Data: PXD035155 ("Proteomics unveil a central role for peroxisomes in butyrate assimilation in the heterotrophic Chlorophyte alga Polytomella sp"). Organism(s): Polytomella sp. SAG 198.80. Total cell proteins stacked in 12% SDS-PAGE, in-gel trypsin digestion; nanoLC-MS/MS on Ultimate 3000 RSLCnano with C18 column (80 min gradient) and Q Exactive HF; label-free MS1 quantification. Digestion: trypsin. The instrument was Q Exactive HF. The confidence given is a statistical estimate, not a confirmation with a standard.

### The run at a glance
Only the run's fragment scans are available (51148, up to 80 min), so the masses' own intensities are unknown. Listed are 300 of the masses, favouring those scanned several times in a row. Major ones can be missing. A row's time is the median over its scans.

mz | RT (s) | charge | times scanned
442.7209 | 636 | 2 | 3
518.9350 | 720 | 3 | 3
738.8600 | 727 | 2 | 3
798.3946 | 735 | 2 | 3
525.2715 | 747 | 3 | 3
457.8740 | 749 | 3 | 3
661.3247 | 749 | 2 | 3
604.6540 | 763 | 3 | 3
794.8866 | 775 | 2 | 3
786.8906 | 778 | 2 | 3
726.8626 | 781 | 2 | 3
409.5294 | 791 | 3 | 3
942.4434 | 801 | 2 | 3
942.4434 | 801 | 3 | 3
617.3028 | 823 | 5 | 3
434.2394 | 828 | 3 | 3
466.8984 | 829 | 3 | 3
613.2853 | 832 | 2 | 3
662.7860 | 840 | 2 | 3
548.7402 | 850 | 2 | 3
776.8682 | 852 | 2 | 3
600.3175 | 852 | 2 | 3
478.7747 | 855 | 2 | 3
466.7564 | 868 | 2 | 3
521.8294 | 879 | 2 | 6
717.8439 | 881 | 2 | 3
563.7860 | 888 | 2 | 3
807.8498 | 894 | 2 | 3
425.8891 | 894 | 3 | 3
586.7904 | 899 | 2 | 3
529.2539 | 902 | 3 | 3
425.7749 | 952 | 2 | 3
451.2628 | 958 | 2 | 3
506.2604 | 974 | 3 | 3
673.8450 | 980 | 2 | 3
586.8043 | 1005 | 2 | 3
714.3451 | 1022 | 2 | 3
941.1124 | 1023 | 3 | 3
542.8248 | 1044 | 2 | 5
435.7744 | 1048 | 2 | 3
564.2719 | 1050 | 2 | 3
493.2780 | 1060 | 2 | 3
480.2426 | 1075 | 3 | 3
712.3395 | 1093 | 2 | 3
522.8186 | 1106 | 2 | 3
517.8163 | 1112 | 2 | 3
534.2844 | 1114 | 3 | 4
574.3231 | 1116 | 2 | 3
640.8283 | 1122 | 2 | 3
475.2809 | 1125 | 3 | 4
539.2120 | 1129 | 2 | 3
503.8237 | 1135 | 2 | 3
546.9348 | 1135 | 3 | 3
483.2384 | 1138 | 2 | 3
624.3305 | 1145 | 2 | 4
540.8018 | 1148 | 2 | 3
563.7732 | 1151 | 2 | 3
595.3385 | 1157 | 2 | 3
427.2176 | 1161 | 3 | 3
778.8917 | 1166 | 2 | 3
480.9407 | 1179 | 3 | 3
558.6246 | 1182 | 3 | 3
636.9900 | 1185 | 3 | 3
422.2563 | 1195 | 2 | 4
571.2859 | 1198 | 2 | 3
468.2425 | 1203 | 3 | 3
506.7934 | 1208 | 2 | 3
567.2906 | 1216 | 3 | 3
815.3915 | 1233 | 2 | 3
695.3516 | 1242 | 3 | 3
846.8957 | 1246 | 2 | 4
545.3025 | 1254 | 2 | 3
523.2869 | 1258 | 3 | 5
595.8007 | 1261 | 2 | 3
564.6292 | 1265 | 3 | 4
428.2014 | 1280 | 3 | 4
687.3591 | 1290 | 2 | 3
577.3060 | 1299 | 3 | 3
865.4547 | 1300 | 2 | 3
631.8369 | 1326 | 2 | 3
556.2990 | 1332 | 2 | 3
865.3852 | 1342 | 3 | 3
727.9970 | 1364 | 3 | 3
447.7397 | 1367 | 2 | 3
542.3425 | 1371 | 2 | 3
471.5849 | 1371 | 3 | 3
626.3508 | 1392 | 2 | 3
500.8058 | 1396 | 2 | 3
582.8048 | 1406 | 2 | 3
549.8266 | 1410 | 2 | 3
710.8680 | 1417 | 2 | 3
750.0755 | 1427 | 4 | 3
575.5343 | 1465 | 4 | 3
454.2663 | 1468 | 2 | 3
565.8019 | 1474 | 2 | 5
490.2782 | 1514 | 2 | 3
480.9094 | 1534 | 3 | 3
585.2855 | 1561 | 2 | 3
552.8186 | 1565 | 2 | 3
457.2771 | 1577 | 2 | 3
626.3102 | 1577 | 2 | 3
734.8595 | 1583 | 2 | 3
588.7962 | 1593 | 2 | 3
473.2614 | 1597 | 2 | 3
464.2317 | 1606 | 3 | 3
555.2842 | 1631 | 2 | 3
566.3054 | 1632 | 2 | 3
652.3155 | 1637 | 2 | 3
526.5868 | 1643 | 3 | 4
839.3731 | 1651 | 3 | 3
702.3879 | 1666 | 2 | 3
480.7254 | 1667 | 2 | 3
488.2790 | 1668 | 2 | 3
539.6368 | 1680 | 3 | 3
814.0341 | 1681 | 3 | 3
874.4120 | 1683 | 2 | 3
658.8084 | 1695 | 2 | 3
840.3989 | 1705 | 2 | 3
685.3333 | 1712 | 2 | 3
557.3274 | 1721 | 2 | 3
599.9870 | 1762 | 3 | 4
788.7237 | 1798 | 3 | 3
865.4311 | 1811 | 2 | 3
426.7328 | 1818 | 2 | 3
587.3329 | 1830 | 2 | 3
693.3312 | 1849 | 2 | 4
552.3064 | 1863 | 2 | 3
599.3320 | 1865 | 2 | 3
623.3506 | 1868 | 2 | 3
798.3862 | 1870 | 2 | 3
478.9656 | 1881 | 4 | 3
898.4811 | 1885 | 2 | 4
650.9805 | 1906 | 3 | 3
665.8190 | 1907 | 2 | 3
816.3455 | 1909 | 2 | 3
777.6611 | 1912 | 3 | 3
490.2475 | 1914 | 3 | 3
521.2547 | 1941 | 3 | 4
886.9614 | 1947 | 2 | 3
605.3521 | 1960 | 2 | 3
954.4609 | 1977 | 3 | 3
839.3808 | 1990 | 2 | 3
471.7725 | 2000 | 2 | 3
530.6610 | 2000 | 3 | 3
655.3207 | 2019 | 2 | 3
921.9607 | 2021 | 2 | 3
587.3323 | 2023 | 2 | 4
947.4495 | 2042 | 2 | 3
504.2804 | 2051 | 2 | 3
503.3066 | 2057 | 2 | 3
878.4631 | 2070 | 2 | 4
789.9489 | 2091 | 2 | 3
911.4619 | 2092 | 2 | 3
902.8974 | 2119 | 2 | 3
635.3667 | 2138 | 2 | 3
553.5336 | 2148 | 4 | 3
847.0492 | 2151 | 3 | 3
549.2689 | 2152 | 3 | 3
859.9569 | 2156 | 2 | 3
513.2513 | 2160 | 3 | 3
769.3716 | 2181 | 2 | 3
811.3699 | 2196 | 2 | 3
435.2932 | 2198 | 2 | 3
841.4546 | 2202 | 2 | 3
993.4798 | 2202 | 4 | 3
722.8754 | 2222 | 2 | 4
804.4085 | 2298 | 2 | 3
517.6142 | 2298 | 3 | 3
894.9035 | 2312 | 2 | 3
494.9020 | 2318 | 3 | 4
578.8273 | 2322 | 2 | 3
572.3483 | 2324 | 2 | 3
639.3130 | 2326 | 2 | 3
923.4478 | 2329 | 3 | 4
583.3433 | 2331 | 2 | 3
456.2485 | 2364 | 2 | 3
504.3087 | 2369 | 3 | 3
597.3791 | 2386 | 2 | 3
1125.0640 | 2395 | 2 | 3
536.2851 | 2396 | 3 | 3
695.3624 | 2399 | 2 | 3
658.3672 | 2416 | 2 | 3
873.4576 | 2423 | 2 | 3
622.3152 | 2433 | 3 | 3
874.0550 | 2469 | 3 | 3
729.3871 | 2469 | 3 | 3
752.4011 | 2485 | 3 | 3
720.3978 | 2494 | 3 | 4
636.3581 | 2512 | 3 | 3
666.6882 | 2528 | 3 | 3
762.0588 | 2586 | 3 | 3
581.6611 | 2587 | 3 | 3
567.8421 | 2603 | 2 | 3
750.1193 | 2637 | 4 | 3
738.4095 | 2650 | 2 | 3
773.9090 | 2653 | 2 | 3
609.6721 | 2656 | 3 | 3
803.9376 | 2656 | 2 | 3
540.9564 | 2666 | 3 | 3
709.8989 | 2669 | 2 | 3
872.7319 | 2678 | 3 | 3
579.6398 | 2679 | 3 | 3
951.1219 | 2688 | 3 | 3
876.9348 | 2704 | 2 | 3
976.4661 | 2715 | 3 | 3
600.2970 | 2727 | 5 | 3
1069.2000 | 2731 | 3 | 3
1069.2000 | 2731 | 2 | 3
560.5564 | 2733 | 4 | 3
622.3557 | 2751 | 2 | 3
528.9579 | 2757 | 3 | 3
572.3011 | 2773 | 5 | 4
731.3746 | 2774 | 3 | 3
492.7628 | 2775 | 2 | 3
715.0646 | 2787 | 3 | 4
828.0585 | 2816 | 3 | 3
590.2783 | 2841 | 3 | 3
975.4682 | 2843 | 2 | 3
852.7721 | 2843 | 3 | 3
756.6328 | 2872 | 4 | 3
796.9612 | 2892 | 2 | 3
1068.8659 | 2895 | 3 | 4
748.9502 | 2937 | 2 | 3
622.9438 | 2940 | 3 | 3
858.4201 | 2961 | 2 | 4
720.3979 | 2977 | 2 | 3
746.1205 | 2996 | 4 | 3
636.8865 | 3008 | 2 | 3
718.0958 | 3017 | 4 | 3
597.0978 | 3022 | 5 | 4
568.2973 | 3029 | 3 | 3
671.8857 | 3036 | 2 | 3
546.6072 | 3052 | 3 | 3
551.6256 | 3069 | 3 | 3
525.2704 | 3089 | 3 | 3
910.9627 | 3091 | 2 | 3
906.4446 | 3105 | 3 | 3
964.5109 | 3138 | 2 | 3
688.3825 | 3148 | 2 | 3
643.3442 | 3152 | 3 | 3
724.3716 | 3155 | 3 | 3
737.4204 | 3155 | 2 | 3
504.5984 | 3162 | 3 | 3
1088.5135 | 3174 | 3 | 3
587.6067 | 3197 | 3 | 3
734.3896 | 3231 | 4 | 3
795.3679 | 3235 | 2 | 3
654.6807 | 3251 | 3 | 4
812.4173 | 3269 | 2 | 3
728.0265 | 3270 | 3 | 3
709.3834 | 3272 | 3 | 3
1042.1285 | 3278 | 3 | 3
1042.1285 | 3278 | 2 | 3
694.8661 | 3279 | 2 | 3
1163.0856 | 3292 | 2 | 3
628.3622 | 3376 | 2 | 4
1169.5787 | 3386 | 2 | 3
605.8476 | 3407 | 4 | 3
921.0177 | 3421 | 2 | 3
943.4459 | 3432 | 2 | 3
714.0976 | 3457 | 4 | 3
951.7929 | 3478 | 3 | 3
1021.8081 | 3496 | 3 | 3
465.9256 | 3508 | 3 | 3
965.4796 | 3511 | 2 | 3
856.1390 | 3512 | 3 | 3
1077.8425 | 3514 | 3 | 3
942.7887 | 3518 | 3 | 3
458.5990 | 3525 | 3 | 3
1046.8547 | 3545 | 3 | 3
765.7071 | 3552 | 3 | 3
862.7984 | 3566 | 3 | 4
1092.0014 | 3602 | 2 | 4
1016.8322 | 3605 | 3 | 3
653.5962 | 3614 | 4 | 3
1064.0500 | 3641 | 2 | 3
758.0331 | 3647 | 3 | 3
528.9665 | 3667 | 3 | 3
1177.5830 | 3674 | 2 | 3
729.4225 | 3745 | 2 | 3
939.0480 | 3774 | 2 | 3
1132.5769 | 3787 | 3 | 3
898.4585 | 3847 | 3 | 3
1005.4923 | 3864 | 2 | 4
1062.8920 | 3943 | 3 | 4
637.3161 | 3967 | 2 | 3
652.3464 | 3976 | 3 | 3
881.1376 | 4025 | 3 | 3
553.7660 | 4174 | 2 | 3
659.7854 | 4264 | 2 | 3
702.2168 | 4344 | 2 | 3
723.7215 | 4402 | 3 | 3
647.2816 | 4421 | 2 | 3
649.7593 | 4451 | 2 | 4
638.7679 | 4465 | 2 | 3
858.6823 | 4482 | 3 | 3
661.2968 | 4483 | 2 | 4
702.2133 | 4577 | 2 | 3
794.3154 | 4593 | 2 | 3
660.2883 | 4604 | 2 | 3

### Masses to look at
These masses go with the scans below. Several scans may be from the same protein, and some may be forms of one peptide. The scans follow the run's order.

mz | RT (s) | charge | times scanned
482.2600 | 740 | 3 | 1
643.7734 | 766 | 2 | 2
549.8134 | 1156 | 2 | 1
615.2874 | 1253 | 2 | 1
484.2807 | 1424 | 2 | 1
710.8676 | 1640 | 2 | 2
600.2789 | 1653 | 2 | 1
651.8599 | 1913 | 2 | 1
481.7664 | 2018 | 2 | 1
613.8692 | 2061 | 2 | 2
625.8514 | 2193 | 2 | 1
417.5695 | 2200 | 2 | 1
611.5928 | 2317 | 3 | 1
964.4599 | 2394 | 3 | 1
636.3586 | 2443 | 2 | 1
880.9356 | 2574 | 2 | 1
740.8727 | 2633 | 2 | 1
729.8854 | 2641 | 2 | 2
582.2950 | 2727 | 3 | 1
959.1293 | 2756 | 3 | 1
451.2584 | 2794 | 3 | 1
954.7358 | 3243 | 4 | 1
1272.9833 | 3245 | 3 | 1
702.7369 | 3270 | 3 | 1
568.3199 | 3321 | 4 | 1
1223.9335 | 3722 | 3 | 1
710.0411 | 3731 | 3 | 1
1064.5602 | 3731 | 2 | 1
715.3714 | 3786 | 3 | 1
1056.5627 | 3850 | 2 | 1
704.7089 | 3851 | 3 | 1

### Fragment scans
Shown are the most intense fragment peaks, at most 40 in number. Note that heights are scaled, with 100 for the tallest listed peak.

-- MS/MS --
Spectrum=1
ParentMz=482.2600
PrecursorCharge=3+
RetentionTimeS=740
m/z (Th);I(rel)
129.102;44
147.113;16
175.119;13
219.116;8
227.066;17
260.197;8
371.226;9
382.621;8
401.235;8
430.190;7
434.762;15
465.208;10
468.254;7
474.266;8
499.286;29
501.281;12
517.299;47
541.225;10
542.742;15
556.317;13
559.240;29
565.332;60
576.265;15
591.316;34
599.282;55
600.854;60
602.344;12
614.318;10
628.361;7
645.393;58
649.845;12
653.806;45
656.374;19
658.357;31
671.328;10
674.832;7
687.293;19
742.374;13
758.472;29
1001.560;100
Peak labels:
mz,ion
147.113,y1
260.197,y2
517.299,y4
645.393,y5
758.472,y6
1001.560,y8
501.281,y8^2
565.332,y9^2
600.854,y10^2
658.357,y11^2
559.240,b5
687.293,b6
649.845,b11^2
129.102,y1-H2O
371.226,y3-NH3
499.286,y4-H2O
628.361,y5-NH3
434.762,y7-H2O^2
556.317,y9-H2O^2
227.066,b2-H2O
541.225,b5-H2O
430.190,int(DAKD)
What it could be: {"[Acetyl]-SDAKDQLKEQLK": "high, 99%"}
Source protein: cytochrome-c oxidase (PPAR00522_LOCUS13761, A0A7S0V2N7, Polytomella parva)

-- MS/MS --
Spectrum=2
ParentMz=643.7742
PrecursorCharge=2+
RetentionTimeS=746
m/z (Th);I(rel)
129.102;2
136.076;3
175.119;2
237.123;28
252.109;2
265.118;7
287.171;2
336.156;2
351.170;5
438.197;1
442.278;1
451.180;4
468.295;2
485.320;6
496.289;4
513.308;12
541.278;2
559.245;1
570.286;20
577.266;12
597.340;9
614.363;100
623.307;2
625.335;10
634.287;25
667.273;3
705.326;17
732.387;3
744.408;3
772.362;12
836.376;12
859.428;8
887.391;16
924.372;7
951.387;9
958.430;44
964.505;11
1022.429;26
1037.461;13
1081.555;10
Peak labels:
mz,ion
351.170,y3
577.266,y5
634.287,y6
705.326,y7
951.387,y9
1022.429,y10
265.118,b2
336.156,b3
451.180,b4
129.102,y1-H2O
287.171,y3-CH4SO
570.286,y6-CH4SO
772.362,y8-CH4SO
887.391,y9-CH4SO
958.430,y10-CH4SO
237.123,a2
136.076,immonium Y
What it could be: {"TYADMAGPEM[Oxidation]GK": "high, 99%"}
Source protein: Mitochondrial phosphate carrier protein (PPAR00522_LOCUS16904, A0A7S0V9K2, Polytomella parva)

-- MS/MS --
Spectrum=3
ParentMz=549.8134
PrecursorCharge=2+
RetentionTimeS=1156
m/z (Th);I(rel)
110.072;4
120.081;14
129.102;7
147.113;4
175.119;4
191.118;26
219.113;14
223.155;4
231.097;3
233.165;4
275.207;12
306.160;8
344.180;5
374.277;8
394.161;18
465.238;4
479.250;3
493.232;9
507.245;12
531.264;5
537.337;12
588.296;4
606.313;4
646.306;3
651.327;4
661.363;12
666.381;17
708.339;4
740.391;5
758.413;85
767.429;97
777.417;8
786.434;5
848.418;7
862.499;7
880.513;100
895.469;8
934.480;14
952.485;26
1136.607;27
Peak labels:
mz,ion
147.113,y1
275.207,y2
374.277,y3
537.337,y4
666.381,y5
767.429,y6
880.513,y7
219.113,b2
129.102,y1-H2O
862.499,y7-H2O
191.118,a2
231.097,int(TE)
344.180,int(LTE)
394.161,int(TEY)
493.232,int(TEYV)
507.245,int(LTEY)
120.081,immonium F
What it could be: {"AFLTEYVKK": "high, 99%"}
Source protein: cytochrome-c oxidase (PPAR00522_LOCUS13761, A0A7S0V2N7, Polytomella parva)

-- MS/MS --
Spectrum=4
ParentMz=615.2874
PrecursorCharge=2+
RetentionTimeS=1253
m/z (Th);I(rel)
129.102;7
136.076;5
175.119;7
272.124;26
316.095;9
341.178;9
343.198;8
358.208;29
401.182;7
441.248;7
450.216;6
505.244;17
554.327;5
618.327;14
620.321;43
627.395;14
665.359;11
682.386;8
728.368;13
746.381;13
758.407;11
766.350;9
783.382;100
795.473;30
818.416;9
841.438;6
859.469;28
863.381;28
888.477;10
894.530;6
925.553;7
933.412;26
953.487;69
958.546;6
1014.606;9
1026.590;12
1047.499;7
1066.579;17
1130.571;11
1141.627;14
Peak labels:
mz,ion
175.119,y1
450.216,y3
620.321,y5
783.382,y6
953.487,y8
766.350,y6-NH3
316.095,b3-H2O
136.076,immonium Y
What it could be: {"EM[Oxidation]GIYGLC[Propionamide]TR": "medium, 75%"}
Source protein: Mitochondrial phosphate carrier protein (PPAR00522_LOCUS16904, A0A7S0V9K2, Polytomella parva), if the peptide is right

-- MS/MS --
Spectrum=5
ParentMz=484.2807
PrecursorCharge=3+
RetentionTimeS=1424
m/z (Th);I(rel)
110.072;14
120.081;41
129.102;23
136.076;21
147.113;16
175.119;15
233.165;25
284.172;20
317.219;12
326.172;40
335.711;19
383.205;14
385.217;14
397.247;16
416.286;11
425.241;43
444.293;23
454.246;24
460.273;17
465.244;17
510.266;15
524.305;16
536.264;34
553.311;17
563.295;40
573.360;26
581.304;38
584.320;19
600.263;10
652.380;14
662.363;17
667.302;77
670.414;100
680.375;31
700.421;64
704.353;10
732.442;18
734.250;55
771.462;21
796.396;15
Peak labels:
mz,ion
147.113,y1
460.273,y4
573.360,y5
670.414,y6
335.711,y6^2
771.462,y7
510.266,b5
581.304,b6
680.375,b7
129.102,y1-H2O
563.295,b6-H2O
662.363,b7-H2O
553.311,a6
652.380,a7
326.172,int(PLD)
425.241,int(PLDV)
524.305,int(PLDVV)
110.072,immonium H
What it could be: {"GLTHTAVTPLDVVK": "high, 99%"}
Source protein: Mitochondrial phosphate carrier protein (PPAR00522_LOCUS16904, A0A7S0V9K2, Polytomella parva)

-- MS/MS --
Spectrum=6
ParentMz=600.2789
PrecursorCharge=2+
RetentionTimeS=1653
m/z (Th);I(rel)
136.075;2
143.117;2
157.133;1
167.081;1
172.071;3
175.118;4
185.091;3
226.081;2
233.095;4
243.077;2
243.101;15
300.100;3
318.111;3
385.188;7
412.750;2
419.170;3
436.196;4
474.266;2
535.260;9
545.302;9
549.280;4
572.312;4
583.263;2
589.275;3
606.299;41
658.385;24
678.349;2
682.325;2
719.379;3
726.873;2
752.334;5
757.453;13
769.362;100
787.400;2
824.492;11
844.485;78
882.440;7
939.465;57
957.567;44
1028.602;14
Peak labels:
mz,ion
175.118,y1
436.196,y3
549.280,y4
606.299,y5
769.362,y6
385.188,y6^2
882.440,y7
939.465,y8
318.111,b3
419.170,y3-NH3
589.275,y5-NH3
752.334,y6-NH3
243.077,b2-H2O
300.100,b3-H2O
233.095,a2
136.075,immonium Y
What it could be: {"EMGIYGLC[Carbamidomethyl]TR": "high, 99%"}
Source protein: Mitochondrial phosphate carrier protein (PPAR00522_LOCUS16904, A0A7S0V9K2, Polytomella parva)
Likely also present: NGAISVIAVAER, charge 2, m/z 600.34; its peaks: b2 172.071, y4 474.266, y5 545.302, y6 658.385, y7 757.453, y8 844.485, y9 957.567, y10 1028.602

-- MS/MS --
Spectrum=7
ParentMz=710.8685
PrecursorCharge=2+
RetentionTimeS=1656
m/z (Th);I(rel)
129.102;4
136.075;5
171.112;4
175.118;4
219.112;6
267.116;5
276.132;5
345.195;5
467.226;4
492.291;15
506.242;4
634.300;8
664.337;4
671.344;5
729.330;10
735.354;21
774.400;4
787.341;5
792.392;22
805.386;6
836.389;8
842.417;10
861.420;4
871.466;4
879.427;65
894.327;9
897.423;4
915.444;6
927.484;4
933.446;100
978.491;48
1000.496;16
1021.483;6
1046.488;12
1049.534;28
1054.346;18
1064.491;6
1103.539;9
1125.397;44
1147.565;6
Peak labels:
mz,ion
506.242,y4
634.300,y6
735.354,y7
836.389,y8
933.446,y9
467.226,y9^2
1103.539,y11
171.112,b2
129.102,y1-H2O
915.444,y9-H2O
276.132,int(AFG)
What it could be: {"VAFGLPTTGATEEK": "high, 99%"}
Source protein: Mitochondrial phosphate carrier protein (PPAR00522_LOCUS16904, A0A7S0V9K2, Polytomella parva)

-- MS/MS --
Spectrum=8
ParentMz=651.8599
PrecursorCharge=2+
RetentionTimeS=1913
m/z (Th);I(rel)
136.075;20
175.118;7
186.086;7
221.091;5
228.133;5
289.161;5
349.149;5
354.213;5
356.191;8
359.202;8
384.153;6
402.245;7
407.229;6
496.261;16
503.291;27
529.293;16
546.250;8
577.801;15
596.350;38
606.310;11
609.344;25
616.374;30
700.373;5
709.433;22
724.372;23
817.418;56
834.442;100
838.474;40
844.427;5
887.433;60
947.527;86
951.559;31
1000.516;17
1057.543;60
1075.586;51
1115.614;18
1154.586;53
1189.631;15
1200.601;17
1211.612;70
Peak labels:
mz,ion
175.118,y1
289.161,y2
402.245,y3
503.291,y4
616.374,y5
834.442,y6
947.527,y7
1075.586,y8
1189.631,y9
228.133,b2
356.191,b3
817.418,y6-NH3
529.293,y8-H2O^2
What it could be: {"LNQIW[Dioxidation]LTINR": "fairly high, 90%"}
Source protein: cytochrome-c oxidase (PPAR00522_LOCUS13761, A0A7S0V2N7, Polytomella parva)

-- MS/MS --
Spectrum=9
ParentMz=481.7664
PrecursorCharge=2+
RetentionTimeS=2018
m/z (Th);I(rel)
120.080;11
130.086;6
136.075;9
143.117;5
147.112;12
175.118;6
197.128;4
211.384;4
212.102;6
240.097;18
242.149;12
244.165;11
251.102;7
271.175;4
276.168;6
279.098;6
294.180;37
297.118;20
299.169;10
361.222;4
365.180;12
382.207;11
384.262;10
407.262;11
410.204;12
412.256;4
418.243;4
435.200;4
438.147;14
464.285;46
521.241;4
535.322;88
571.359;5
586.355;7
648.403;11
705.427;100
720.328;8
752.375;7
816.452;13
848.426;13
Peak labels:
mz,ion
147.112,y1
294.180,y2
407.262,y3
464.285,y4
535.322,y5
648.403,y6
705.427,y7
130.086,y1-NH3
276.168,y2-H2O
816.452,y8-NH3
240.097,b2-H2O
297.118,b3-H2O
410.204,b4-H2O
242.149,int(GLA)
299.169,int(QGL)
120.080,immonium F
What it could be: {"EQGLAGLFK": "high, 99%"}
Source protein: Mitochondrial phosphate carrier protein (PPAR00522_LOCUS16904, A0A7S0V9K2, Polytomella parva)

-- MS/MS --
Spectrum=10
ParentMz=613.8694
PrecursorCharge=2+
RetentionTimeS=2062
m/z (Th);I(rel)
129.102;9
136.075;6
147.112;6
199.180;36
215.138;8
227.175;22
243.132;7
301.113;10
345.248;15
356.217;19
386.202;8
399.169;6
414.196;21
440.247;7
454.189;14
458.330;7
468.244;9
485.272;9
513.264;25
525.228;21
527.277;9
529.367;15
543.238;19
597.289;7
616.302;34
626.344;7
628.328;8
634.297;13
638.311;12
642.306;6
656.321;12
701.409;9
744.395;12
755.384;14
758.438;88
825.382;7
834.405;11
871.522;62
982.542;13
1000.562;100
Peak labels:
mz,ion
147.112,y1
345.248,y3
458.330,y4
529.367,y5
758.438,y8
871.522,y9
1000.562,y10
227.175,b2
356.217,b3
129.102,y1-H2O
199.180,a2
215.138,int(IE-CO)
243.132,int(IE)
301.113,int(GGDA)
What it could be: {"IIEIGGDAIVVK": "high, 99%"}
Source protein: 3-oxoacyl-[acyl-carrier-protein] reductase (A6XGT9, Polytomella parva)

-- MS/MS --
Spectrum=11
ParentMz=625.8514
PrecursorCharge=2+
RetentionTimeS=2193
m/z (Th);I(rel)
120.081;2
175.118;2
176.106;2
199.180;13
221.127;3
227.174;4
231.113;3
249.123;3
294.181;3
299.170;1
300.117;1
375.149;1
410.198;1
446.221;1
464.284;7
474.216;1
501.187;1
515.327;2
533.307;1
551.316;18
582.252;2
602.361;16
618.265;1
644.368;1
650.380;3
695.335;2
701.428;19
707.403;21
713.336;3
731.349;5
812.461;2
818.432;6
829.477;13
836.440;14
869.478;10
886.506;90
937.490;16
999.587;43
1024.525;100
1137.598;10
Peak labels:
mz,ion
294.181,y2
464.284,y4
551.316,y5
650.380,y6
707.403,y7
836.440,y8
937.490,y9
1024.525,y10
1137.598,y11
227.174,b2
533.307,y5-H2O
818.432,y8-H2O
199.180,a2
375.149,int(STEG)
120.081,immonium F
What it could be: {"IISTEGVSGLFK": "high, 99%"}
Source protein: Mitochondrial phosphate carrier protein (PPAR00522_LOCUS16904, A0A7S0V9K2, Polytomella parva)
Likely also present: FTIGQVSQIVR, charge 2, m/z 624.36; its peaks: y1 175.118, b2 249.123, y4 515.327, y5 602.361, y6 701.428, y8 886.506, y9 999.587

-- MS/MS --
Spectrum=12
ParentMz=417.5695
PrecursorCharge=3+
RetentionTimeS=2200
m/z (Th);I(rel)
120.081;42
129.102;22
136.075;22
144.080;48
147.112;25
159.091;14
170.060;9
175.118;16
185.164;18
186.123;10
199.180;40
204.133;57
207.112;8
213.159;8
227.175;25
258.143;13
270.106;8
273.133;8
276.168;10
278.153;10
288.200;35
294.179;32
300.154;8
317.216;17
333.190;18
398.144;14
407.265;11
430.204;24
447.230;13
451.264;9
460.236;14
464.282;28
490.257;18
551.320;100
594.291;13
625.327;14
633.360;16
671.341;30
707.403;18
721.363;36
Same neutral mass as scan 11, in a different charge state and at about the same time. Shared peaks include scan 11's b2, y2, y4, y5 and y7.
Peak labels:
mz,ion
147.112,y1
294.179,y2
407.265,y3
204.133,y3^2
464.282,y4
551.320,y5
276.168,y5^2
707.403,y7
227.175,b2
129.102,y1-H2O
633.360,y6-NH3
199.180,a2
258.143,int(SGL)
120.081,immonium F
What it could be: {"IISTEGVSGLFK": "high, 99%"}
Source protein: Mitochondrial phosphate carrier protein (PPAR00522_LOCUS16904, A0A7S0V9K2, Polytomella parva)

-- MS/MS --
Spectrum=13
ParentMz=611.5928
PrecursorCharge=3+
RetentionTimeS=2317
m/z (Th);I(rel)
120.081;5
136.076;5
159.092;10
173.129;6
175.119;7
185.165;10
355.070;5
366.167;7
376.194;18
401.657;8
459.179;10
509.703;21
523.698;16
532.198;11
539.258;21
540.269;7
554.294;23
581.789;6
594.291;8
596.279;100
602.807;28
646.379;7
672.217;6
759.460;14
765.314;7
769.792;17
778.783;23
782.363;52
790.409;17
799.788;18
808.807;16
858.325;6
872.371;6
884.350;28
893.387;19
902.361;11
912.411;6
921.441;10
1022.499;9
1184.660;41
Peak labels: nothing assigned
What it could be: unknown

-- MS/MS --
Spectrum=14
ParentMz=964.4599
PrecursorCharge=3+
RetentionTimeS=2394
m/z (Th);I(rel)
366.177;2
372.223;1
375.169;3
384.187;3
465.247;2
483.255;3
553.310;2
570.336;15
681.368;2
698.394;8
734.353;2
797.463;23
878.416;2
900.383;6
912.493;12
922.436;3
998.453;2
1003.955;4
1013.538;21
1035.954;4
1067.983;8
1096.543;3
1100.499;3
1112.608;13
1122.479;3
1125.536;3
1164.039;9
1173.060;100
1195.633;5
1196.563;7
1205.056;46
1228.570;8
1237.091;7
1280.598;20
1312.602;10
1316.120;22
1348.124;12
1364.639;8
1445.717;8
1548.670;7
Peak labels:
mz,ion
570.336,y5
698.394,y6
797.463,y7
912.493,y8
1013.538,y9
1112.608,y10
1035.954,y17^2
1205.056,y20^2
1312.602,y22^2
1348.124,y23^2
483.255,b5
553.310,y5-NH3
681.368,y6-NH3
1173.060,y20-CH4SO^2
1316.120,y23-CH4SO^2
465.247,b5-H2O
1364.639,b12-H2O
384.187,int(PASQ)
What it could be: {"VPASQPIQYNFDSYM[Oxidation]VTDVQPGQLR with a sodium ion in place of a proton (+21.982 Da) (unlocalised)": "low, 40%"}
Source protein: cytochrome-c oxidase (PPAR00522_LOCUS13761, A0A7S0V2N7, Polytomella parva), if the peptide is right

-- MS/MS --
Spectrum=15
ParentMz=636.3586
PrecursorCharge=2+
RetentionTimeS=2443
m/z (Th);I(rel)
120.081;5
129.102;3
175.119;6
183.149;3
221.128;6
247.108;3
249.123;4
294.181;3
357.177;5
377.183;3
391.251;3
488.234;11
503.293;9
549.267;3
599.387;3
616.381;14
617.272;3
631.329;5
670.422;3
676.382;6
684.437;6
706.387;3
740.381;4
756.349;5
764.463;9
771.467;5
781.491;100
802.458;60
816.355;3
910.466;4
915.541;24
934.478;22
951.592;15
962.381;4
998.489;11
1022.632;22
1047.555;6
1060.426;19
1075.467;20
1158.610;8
Relative to scan 8, this peptide measures about 31.00 Da lighter. Recurring here: that scan's y1, y4 and y5.
Peak labels:
mz,ion
175.119,y1
503.293,y4
616.381,y5
802.458,y6
915.541,y7
357.177,b3
What it could be: {"LN[Deamidated]QIWLTINR": "high, 98%"}
Source protein: cytochrome-c oxidase (PPAR00522_LOCUS13761, A0A7S0V2N7, Polytomella parva)

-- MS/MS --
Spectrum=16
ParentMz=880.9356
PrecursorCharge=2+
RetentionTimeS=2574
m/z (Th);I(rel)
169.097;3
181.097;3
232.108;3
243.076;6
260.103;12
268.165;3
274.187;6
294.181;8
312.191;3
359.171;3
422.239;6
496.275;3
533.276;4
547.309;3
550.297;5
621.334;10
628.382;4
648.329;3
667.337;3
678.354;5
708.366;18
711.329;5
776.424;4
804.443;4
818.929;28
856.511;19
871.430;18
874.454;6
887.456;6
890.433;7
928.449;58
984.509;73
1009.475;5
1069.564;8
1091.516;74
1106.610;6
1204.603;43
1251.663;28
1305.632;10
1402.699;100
Peak labels:
mz,ion
294.181,y2
422.239,y4
550.297,y5
621.334,y6
708.366,y7
871.430,y8
928.449,y9
1091.516,y10
1204.603,y11
1402.699,y13
260.103,b2
359.171,b3
890.433,b8
533.276,y5-NH3
232.108,a2
312.191,int(PTL)
What it could be: {"GW[Oxidation]VPTLYGYSAQGAFK": "medium, 75%"}
Source protein: Mitochondrial phosphate carrier protein (PPAR00522_LOCUS16904, A0A7S0V9K2, Polytomella parva), if the peptide is right

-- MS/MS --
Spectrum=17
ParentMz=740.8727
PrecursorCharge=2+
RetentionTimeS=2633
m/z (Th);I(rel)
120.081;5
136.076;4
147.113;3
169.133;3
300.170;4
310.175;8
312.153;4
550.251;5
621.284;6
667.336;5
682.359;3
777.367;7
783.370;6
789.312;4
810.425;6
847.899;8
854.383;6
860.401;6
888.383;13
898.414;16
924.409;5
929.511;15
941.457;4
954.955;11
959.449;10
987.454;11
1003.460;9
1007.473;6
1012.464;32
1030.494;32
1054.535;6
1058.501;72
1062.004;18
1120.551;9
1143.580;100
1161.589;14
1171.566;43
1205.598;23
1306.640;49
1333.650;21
Peak labels:
mz,ion
147.113,y1
310.175,y2
1205.598,y10
1333.650,y12
667.336,y12^2
789.312,b7
888.383,b8
987.454,b9
1058.501,b10
1171.566,b11
959.449,a9
1030.494,a10
1143.580,a11
120.081,immonium F
136.076,immonium Y
What it could be: {"FGAFENTVVALYK, carrying a sodium ion in place of a proton (+21.982 Da) at an undetermined site": "fairly high, 90%"}
Source protein: Mitochondrial phosphate carrier protein (PPAR00522_LOCUS16904, A0A7S0V9K2, Polytomella parva)

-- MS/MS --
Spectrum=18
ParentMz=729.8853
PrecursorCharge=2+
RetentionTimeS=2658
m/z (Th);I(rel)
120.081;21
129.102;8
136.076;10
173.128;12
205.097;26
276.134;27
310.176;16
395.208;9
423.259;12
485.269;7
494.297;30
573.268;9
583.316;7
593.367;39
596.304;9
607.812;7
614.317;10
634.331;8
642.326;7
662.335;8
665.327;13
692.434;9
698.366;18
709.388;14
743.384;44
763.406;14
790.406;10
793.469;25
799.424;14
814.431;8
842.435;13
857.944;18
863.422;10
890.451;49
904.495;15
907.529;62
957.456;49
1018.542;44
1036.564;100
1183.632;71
Peak labels:
mz,ion
310.176,y2
423.259,y3
494.297,y4
593.367,y5
692.434,y6
907.529,y8
1036.564,y9
1183.632,y10
205.097,b2
276.134,b3
129.102,y1-H2O
1018.542,y9-H2O
583.316,y10-H2O^2
120.081,immonium F
136.076,immonium Y
What it could be: {"FGAFENTVVALYK": "high, 99%"}
Source protein: Mitochondrial phosphate carrier protein (PPAR00522_LOCUS16904, A0A7S0V9K2, Polytomella parva)

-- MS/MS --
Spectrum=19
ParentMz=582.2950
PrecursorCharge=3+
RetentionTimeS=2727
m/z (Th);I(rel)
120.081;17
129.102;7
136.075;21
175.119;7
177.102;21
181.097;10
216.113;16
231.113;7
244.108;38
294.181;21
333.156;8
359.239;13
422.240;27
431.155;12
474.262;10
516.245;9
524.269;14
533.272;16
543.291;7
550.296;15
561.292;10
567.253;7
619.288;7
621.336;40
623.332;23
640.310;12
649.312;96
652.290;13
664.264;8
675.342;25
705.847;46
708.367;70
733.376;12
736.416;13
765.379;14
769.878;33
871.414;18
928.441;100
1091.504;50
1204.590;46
Peak labels:
mz,ion
294.181,y2
422.240,y4
550.296,y5
621.336,y6
708.367,y7
871.414,y8
928.441,y9
1091.504,y10
1204.590,y11
244.108,b2
129.102,y1-H2O
533.272,y5-NH3
216.113,a2
120.081,immonium F
136.075,immonium Y
What it could be: {"GWVPTLYGYSAQGAFK": "high, 99%"}
Source protein: Mitochondrial phosphate carrier protein (PPAR00522_LOCUS16904, A0A7S0V9K2, Polytomella parva)

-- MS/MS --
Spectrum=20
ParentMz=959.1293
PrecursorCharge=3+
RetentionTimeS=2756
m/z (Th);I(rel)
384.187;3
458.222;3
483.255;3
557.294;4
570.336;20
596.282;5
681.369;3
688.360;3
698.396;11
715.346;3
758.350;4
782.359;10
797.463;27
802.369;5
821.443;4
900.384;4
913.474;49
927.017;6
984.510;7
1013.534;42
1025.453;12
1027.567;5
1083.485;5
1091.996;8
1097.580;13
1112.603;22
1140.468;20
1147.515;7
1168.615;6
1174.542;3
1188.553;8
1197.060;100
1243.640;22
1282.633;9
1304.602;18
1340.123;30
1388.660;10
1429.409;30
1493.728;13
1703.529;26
Peak labels:
mz,ion
570.336,y5
698.396,y6
797.463,y7
1013.534,y9
1112.603,y10
1243.640,y11
1493.728,y13
1091.996,y18^2
1197.060,y20^2
1304.602,y22^2
1340.123,y23^2
1388.660,y24^2
483.255,b5
821.443,b8
984.510,b9
681.369,y6-NH3
1083.485,y18-NH3^2
1188.553,y20-NH3^2
384.187,int(PASQ)
What it could be: {"VPASQPIQYNFDSYMVTDVQPGQLR + a sodium ion in place of a proton (+21.982 Da) (site open)": "fairly high, 90%"}
Source protein: cytochrome-c oxidase (PPAR00522_LOCUS13761, A0A7S0V2N7, Polytomella parva)

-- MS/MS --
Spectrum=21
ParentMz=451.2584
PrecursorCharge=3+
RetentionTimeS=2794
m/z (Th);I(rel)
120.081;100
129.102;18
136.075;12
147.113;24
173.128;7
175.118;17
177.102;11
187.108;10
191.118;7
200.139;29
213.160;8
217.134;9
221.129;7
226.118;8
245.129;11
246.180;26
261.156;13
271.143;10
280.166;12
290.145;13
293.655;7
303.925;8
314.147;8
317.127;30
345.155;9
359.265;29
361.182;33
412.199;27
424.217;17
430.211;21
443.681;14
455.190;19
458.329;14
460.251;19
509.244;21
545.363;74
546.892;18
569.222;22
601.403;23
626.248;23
Peak labels:
mz,ion
147.113,y1
246.180,y2
359.265,y3
458.329,y4
545.363,y5
245.129,b2
129.102,y1-H2O
314.147,b3-H2O
217.134,a2
120.081,immonium F
What it could be: {"FPSIGTGFSVIVK": "high, 99%"}
Source protein: Mitochondrial phosphate carrier protein (PPAR00522_LOCUS16904, A0A7S0V9K2, Polytomella parva)

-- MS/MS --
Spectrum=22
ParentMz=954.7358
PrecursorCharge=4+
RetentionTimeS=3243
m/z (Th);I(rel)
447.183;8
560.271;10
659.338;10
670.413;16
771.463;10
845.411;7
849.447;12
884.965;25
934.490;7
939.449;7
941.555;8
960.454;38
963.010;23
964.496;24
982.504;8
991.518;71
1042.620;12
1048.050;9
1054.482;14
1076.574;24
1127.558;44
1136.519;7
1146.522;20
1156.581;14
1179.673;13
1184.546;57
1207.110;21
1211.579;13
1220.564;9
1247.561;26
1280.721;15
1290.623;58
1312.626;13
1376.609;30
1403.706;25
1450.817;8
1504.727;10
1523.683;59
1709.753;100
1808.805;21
Peak labels:
mz,ion
670.413,y6
771.463,y7
941.555,y9
1042.620,y10
1179.673,y11
1280.721,y12
1450.817,y14
849.447,y16^2
884.965,y17^2
934.490,y18^2
963.010,y19^2
991.518,y20^2
1048.050,y21^2
1076.574,y22^2
1156.581,y23^2
1207.110,y24^2
964.496,b8
1127.558,b9
1290.623,b10
1403.706,b11
982.504,y20-H2O^2
What it could be: {"KIELYSTEYYITC[Carbamidomethyl]GLGGVASC[Carbamidomethyl]GLTHTAVTPLDVVK": "high, 99%"}
Source protein: Mitochondrial phosphate carrier protein (PPAR00522_LOCUS16904, A0A7S0V9K2, Polytomella parva)
Likely also present: GLSYAPYADLVWFETGEPNMDEARK, charge 3, m/z 953.78; its peaks: y8 960.454, y10 1146.522, y11 1247.561, y12 1376.609, y13 1523.683, y14 1709.753

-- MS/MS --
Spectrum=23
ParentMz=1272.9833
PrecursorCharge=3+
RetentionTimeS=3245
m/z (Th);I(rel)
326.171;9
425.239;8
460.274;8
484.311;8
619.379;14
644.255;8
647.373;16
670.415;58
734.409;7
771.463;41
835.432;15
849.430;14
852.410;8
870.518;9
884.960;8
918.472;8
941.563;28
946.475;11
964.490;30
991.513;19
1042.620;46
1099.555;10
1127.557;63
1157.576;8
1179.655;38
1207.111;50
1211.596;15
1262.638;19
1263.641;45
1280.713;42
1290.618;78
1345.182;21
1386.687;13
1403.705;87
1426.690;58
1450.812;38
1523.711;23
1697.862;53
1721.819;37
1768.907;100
Peak labels:
mz,ion
460.274,y4
670.415,y6
771.463,y7
870.518,y8
941.563,y9
1042.620,y10
1179.655,y11
1280.713,y12
1450.812,y14
1697.862,y16
849.430,y16^2
1768.907,y17
884.960,y17^2
991.513,y20^2
1207.111,y24^2
1263.641,y25^2
1345.182,y26^2
1426.690,y27^2
484.311,b4
647.373,b5
734.409,b6
964.490,b8
1127.557,b9
1290.618,b10
1403.705,b11
1721.819,b14
946.475,b16^2
1386.687,b11-NH3
852.410,b14-H2O^2
619.379,a5
1099.555,a9
326.171,int(PLD)
425.239,int(PLDV)
What it could be: {"KIELYSTEYYITC[Carbamidomethyl]GLGGVASC[Carbamidomethyl]GLTHTAVTPLDVVK picked at isotope +1": "high, 99%"}
Source protein: Mitochondrial phosphate carrier protein (PPAR00522_LOCUS16904, A0A7S0V9K2, Polytomella parva)

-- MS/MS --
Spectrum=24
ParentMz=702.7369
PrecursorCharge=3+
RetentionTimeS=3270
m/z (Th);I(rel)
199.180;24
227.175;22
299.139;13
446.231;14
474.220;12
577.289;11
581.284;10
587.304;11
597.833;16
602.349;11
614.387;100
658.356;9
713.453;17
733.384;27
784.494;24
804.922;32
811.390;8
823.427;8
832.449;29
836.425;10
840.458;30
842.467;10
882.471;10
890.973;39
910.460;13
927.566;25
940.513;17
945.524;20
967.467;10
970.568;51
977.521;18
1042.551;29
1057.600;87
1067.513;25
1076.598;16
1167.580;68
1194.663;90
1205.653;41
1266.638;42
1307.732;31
Peak labels:
mz,ion
614.387,y6
713.453,y7
784.494,y8
970.568,y9
1057.600,y10
1194.663,y11
597.833,y11^2
1307.732,y12
840.458,y16^2
890.973,y17^2
940.513,y18^2
227.175,b2
882.471,y17-NH3^2
199.180,a2
What it could be: {"LLVTASDVIHSWAVPSLGIK": "high, 99%"}
Source protein: cytochrome-c oxidase (PPAR00522_LOCUS13761, A0A7S0V2N7, Polytomella parva)

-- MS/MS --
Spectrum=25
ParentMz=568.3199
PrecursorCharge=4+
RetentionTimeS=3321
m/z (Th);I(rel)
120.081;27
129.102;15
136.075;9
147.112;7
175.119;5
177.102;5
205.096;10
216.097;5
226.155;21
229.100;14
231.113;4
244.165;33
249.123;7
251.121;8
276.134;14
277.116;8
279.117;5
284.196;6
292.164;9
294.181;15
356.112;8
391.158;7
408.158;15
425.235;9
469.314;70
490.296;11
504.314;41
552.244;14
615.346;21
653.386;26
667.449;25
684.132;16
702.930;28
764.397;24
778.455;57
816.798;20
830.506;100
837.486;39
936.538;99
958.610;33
Peak labels:
mz,ion
147.112,y1
244.165,y2
469.314,y4
667.449,y6
830.506,y7
958.610,y8
702.930,y12^2
205.096,b2
276.134,b3
552.244,b5
129.102,y1-H2O
226.155,y2-H2O
177.102,a2
216.097,int(NT)
249.123,int(FE-CO)
277.116,int(FE)
284.196,int(VAL)
292.164,int(YK)
391.158,int(FEN)
120.081,immonium F
136.075,immonium Y
What it could be: {"FGAFENTVVALYKYVVPKPK": "high, 99%"}
Source protein: Mitochondrial phosphate carrier protein (PPAR00522_LOCUS16904, A0A7S0V9K2, Polytomella parva)

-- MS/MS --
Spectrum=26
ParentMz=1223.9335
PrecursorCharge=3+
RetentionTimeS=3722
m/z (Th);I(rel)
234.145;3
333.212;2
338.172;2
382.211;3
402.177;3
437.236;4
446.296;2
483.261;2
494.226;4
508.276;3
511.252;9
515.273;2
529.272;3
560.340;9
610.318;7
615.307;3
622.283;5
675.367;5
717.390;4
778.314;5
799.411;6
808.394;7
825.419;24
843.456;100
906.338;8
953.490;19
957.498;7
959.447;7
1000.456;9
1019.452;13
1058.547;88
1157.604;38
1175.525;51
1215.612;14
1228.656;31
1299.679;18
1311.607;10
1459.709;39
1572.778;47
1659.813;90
Peak labels:
mz,ion
234.145,y2
333.212,y3
446.296,y4
560.340,y5
675.367,y6
843.456,y8
1058.547,y10
1157.604,y11
1228.656,y12
1299.679,y13
1459.709,y14
1572.778,y15
778.314,b7
1019.452,b9
1175.525,b11
953.490,y9-H2O
402.177,int(C[Carbamidomethyl]AAV)
511.252,int(PADNL)
610.318,int(PADNLV)
What it could be: {"SEC[Carbamidomethyl]SKGEQLGVSFGAGYIAGVLC[Carbamidomethyl]AAVSQPADNLVSK": "fairly high, 90%"}
Source protein: Mitochondrial phosphate carrier protein (PPAR00522_LOCUS16904, A0A7S0V9K2, Polytomella parva)

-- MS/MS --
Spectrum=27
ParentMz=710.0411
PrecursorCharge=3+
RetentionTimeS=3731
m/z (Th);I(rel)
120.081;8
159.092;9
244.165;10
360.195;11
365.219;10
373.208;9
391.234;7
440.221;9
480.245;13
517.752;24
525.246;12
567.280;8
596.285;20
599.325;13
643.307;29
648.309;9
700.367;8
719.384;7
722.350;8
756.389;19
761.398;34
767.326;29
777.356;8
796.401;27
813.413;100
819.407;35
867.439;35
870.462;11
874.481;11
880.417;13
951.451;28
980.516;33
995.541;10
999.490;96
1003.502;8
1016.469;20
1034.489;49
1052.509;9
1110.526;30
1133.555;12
Peak labels:
mz,ion
365.219,y3
480.245,y4
643.307,y5
756.389,y6
813.413,y7
999.490,y8
360.195,b3
1110.526,y9-NH3
599.325,b6-H2O
373.208,int(GTLT)
120.081,immonium F
159.092,immonium W
What it could be: {"IVM[Oxidation]VGTLTGLQWGIYDAFK": "fairly high, 90%"}
Source protein: Mitochondrial phosphate carrier protein (PPAR00522_LOCUS16904, A0A7S0V9K2, Polytomella parva)

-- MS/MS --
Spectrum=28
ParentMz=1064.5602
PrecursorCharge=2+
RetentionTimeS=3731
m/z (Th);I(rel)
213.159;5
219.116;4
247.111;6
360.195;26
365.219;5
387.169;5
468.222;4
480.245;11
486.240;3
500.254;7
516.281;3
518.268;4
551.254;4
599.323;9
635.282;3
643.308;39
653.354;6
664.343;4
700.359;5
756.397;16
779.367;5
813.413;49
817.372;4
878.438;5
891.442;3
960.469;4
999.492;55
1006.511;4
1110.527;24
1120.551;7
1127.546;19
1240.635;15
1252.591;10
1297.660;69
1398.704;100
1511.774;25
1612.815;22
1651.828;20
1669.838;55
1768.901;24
The same neutral mass as scan 27, at another charge and at about the same time. Recurring here: that scan's b3, y3, y4, y5, y6, y7 and y8.
Peak labels:
mz,ion
365.219,y3
480.245,y4
643.308,y5
756.397,y6
813.413,y7
999.492,y8
1127.546,y9
1240.635,y10
1297.660,y11
1398.704,y12
1511.774,y13
1612.815,y14
1669.838,y15
1768.901,y16
213.159,b2
360.195,b3
516.281,b5
1110.527,y9-NH3
1651.828,y15-H2O
599.323,b6-H2O
219.116,int(VM[Oxidation]-CO)
247.111,int(VM[Oxidation])
What it could be: {"IVM[Oxidation]VGTLTGLQWGIYDAFK": "high, 99%"}
Source protein: Mitochondrial phosphate carrier protein (PPAR00522_LOCUS16904, A0A7S0V9K2, Polytomella parva)

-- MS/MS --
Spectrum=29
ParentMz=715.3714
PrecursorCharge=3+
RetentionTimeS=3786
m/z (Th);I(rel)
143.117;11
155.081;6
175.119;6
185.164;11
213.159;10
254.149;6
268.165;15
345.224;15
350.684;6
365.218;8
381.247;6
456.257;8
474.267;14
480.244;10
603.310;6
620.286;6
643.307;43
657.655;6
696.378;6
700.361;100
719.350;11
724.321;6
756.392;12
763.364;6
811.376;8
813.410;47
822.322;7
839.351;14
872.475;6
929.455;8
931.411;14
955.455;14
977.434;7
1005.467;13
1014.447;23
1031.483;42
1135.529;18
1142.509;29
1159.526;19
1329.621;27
Compared with scan 28, this peptide measures about 15.99 Da heavier. Recurring here: that scan's b2, y3, y4, y5, y6 and y7.
Peak labels:
mz,ion
365.218,y3
480.244,y4
643.307,y5
756.392,y6
813.410,y7
1031.483,y8
1159.526,y9
213.159,b2
1014.447,y8-NH3
1142.509,y9-NH3
185.164,a2
What it could be: {"IVMVGTLTGLQW[Dioxidation]GIYDAFK": "fairly high, 90%"}
Source protein: Mitochondrial phosphate carrier protein (PPAR00522_LOCUS16904, A0A7S0V9K2, Polytomella parva)

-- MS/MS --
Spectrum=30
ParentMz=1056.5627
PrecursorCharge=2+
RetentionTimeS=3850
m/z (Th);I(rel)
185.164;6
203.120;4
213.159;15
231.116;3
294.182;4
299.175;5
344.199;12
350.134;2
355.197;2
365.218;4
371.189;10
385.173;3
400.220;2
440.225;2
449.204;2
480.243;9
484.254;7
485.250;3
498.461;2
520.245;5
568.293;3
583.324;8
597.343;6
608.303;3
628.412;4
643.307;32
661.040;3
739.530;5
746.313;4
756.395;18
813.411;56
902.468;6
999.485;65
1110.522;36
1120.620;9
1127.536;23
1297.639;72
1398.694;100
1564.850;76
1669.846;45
Compared with scan 27, the neutral mass is about 15.99 Da lighter. The peaks in common include that scan's y3, y4, y5, y6, y7 and y8. Moved by the same mass: that scan's b3 to 344.199.
Peak labels:
mz,ion
294.182,y2
365.218,y3
480.243,y4
643.307,y5
756.395,y6
813.411,y7
999.485,y8
1127.536,y9
1297.639,y11
1398.694,y12
1669.846,y15
213.159,b2
344.199,b3
1110.522,y9-NH3
583.324,b6-H2O
185.164,a2
203.120,int(VM-CO)
231.116,int(VM)
350.134,int(YDA)
400.220,int(TGLQ)
449.204,int(GIYD)
485.250,int(GLQW)
What it could be: {"IVMVGTLTGLQWGIYDAFK": "high, 99%"}
Source protein: Mitochondrial phosphate carrier protein (PPAR00522_LOCUS16904, A0A7S0V9K2, Polytomella parva)

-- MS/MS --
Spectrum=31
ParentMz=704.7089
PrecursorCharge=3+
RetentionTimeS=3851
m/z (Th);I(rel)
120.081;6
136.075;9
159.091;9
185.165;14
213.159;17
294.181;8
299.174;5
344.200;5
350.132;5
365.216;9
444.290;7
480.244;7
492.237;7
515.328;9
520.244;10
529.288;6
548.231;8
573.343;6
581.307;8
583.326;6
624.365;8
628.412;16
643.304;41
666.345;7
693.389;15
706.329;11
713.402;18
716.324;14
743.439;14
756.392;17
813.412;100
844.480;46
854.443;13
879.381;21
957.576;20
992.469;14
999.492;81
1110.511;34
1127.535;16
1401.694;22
Same neutral mass as scan 30, at another charge and at about the same time. The peaks in common include scan 30's b3, y2, y3, y4, y5, y6, y7 and y8.
Peak labels:
mz,ion
294.181,y2
365.216,y3
480.244,y4
643.304,y5
756.392,y6
813.412,y7
999.492,y8
213.159,b2
344.200,b3
583.326,b6-H2O
185.165,a2
350.132,int(YDA)
120.081,immonium F
136.075,immonium Y
159.091,immonium W
What it could be: {"IVMVGTLTGLQWGIYDAFK": "high, 99%"}
Source protein: Mitochondrial phosphate carrier protein (PPAR00522_LOCUS16904, A0A7S0V9K2, Polytomella parva)

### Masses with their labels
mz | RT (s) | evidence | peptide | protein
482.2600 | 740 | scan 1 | [Acetyl]-SDAKDQLKEQLK | cytochrome-c oxidase (A0A7S0V2N7)
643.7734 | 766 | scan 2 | TYADMAGPEM[Oxidation]GK | Mitochondrial phosphate carrier protein (A0A7S0V9K2)
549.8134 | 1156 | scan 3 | AFLTEYVKK | cytochrome-c oxidase (A0A7S0V2N7)
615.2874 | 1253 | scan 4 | EM[Oxidation]GIYGLC[Propionamide]TR (uncertain) | Mitochondrial phosphate carrier protein (A0A7S0V9K2), if the peptide is right
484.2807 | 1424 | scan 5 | GLTHTAVTPLDVVK | Mitochondrial phosphate carrier protein (A0A7S0V9K2)
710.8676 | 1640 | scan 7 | VAFGLPTTGATEEK | Mitochondrial phosphate carrier protein (A0A7S0V9K2)
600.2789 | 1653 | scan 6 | EMGIYGLC[Carbamidomethyl]TR | Mitochondrial phosphate carrier protein (A0A7S0V9K2)
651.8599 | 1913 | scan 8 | LNQIW[Dioxidation]LTINR | cytochrome-c oxidase (A0A7S0V2N7)
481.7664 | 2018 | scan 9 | EQGLAGLFK | Mitochondrial phosphate carrier protein (A0A7S0V9K2)
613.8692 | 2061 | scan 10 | IIEIGGDAIVVK | 3-oxoacyl-[acyl-carrier-protein] reductase (A6XGT9)
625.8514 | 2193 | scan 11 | IISTEGVSGLFK | Mitochondrial phosphate carrier protein (A0A7S0V9K2)
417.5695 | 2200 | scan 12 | IISTEGVSGLFK | Mitochondrial phosphate carrier protein (A0A7S0V9K2)
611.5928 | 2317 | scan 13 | unknown | -
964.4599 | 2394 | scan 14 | VPASQPIQYNFDSYM[Oxidation]VTDVQPGQLR, carrying a sodium ion in place of a proton (+21.982 Da) at an undetermined site (only a guess) | cytochrome-c oxidase (A0A7S0V2N7), if the peptide is right
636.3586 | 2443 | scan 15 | LN[Deamidated]QIWLTINR | cytochrome-c oxidase (A0A7S0V2N7)
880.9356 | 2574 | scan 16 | GW[Oxidation]VPTLYGYSAQGAFK (uncertain) | Mitochondrial phosphate carrier protein (A0A7S0V9K2), if the peptide is right
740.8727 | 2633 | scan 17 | FGAFENTVVALYK + a sodium ion in place of a proton (+21.982 Da) (site open) | Mitochondrial phosphate carrier protein (A0A7S0V9K2)
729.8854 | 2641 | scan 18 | FGAFENTVVALYK | Mitochondrial phosphate carrier protein (A0A7S0V9K2)
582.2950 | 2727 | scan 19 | GWVPTLYGYSAQGAFK | Mitochondrial phosphate carrier protein (A0A7S0V9K2)
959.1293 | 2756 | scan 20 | VPASQPIQYNFDSYMVTDVQPGQLR plus a sodium ion in place of a proton (+21.982 Da), site not determined | cytochrome-c oxidase (A0A7S0V2N7)
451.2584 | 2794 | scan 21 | FPSIGTGFSVIVK | Mitochondrial phosphate carrier protein (A0A7S0V9K2)
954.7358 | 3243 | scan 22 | KIELYSTEYYITC[Carbamidomethyl]GLGGVASC[Carbamidomethyl]GLTHTAVTPLDVVK | Mitochondrial phosphate carrier protein (A0A7S0V9K2)
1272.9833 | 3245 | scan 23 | KIELYSTEYYITC[Carbamidomethyl]GLGGVASC[Carbamidomethyl]GLTHTAVTPLDVVK picked at isotope +1 | Mitochondrial phosphate carrier protein (A0A7S0V9K2)
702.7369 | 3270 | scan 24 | LLVTASDVIHSWAVPSLGIK | cytochrome-c oxidase (A0A7S0V2N7)
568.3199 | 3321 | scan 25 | FGAFENTVVALYKYVVPKPK | Mitochondrial phosphate carrier protein (A0A7S0V9K2)
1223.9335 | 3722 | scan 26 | SEC[Carbamidomethyl]SKGEQLGVSFGAGYIAGVLC[Carbamidomethyl]AAVSQPADNLVSK | Mitochondrial phosphate carrier protein (A0A7S0V9K2)
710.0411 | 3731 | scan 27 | IVM[Oxidation]VGTLTGLQWGIYDAFK | Mitochondrial phosphate carrier protein (A0A7S0V9K2)
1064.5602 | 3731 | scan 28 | IVM[Oxidation]VGTLTGLQWGIYDAFK | Mitochondrial phosphate carrier protein (A0A7S0V9K2)
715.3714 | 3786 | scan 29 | IVMVGTLTGLQW[Dioxidation]GIYDAFK | Mitochondrial phosphate carrier protein (A0A7S0V9K2)
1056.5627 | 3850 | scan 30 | IVMVGTLTGLQWGIYDAFK | Mitochondrial phosphate carrier protein (A0A7S0V9K2)
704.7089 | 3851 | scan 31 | IVMVGTLTGLQWGIYDAFK | Mitochondrial phosphate carrier protein (A0A7S0V9K2)

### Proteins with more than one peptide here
- Scans 1, 3, 8, 15, 20 and 24: 5 peptides of cytochrome-c oxidase (PPAR00522_LOCUS13761, A0A7S0V2N7, Polytomella parva). These scans cover residues 2-13, 34-58, 76-95, 103-112 and 142-150 of its 153 residues. Scan 14 may belong here too.
- Scans 2, 5, 6, 7, 9, 11, 12, 17, 18, 19, 21, 22, 23, 25, 26, 27, 28, 29, 30 and 31: 13 peptides of Mitochondrial phosphate carrier protein (PPAR00522_LOCUS16904, A0A7S0V9K2, Polytomella parva). These scans cover residues 42-76, 86-123, 133-144, 193-204, 221-276, 291-300 and 306-338 of its 340 residues. Scans 4 and 16 may belong here too.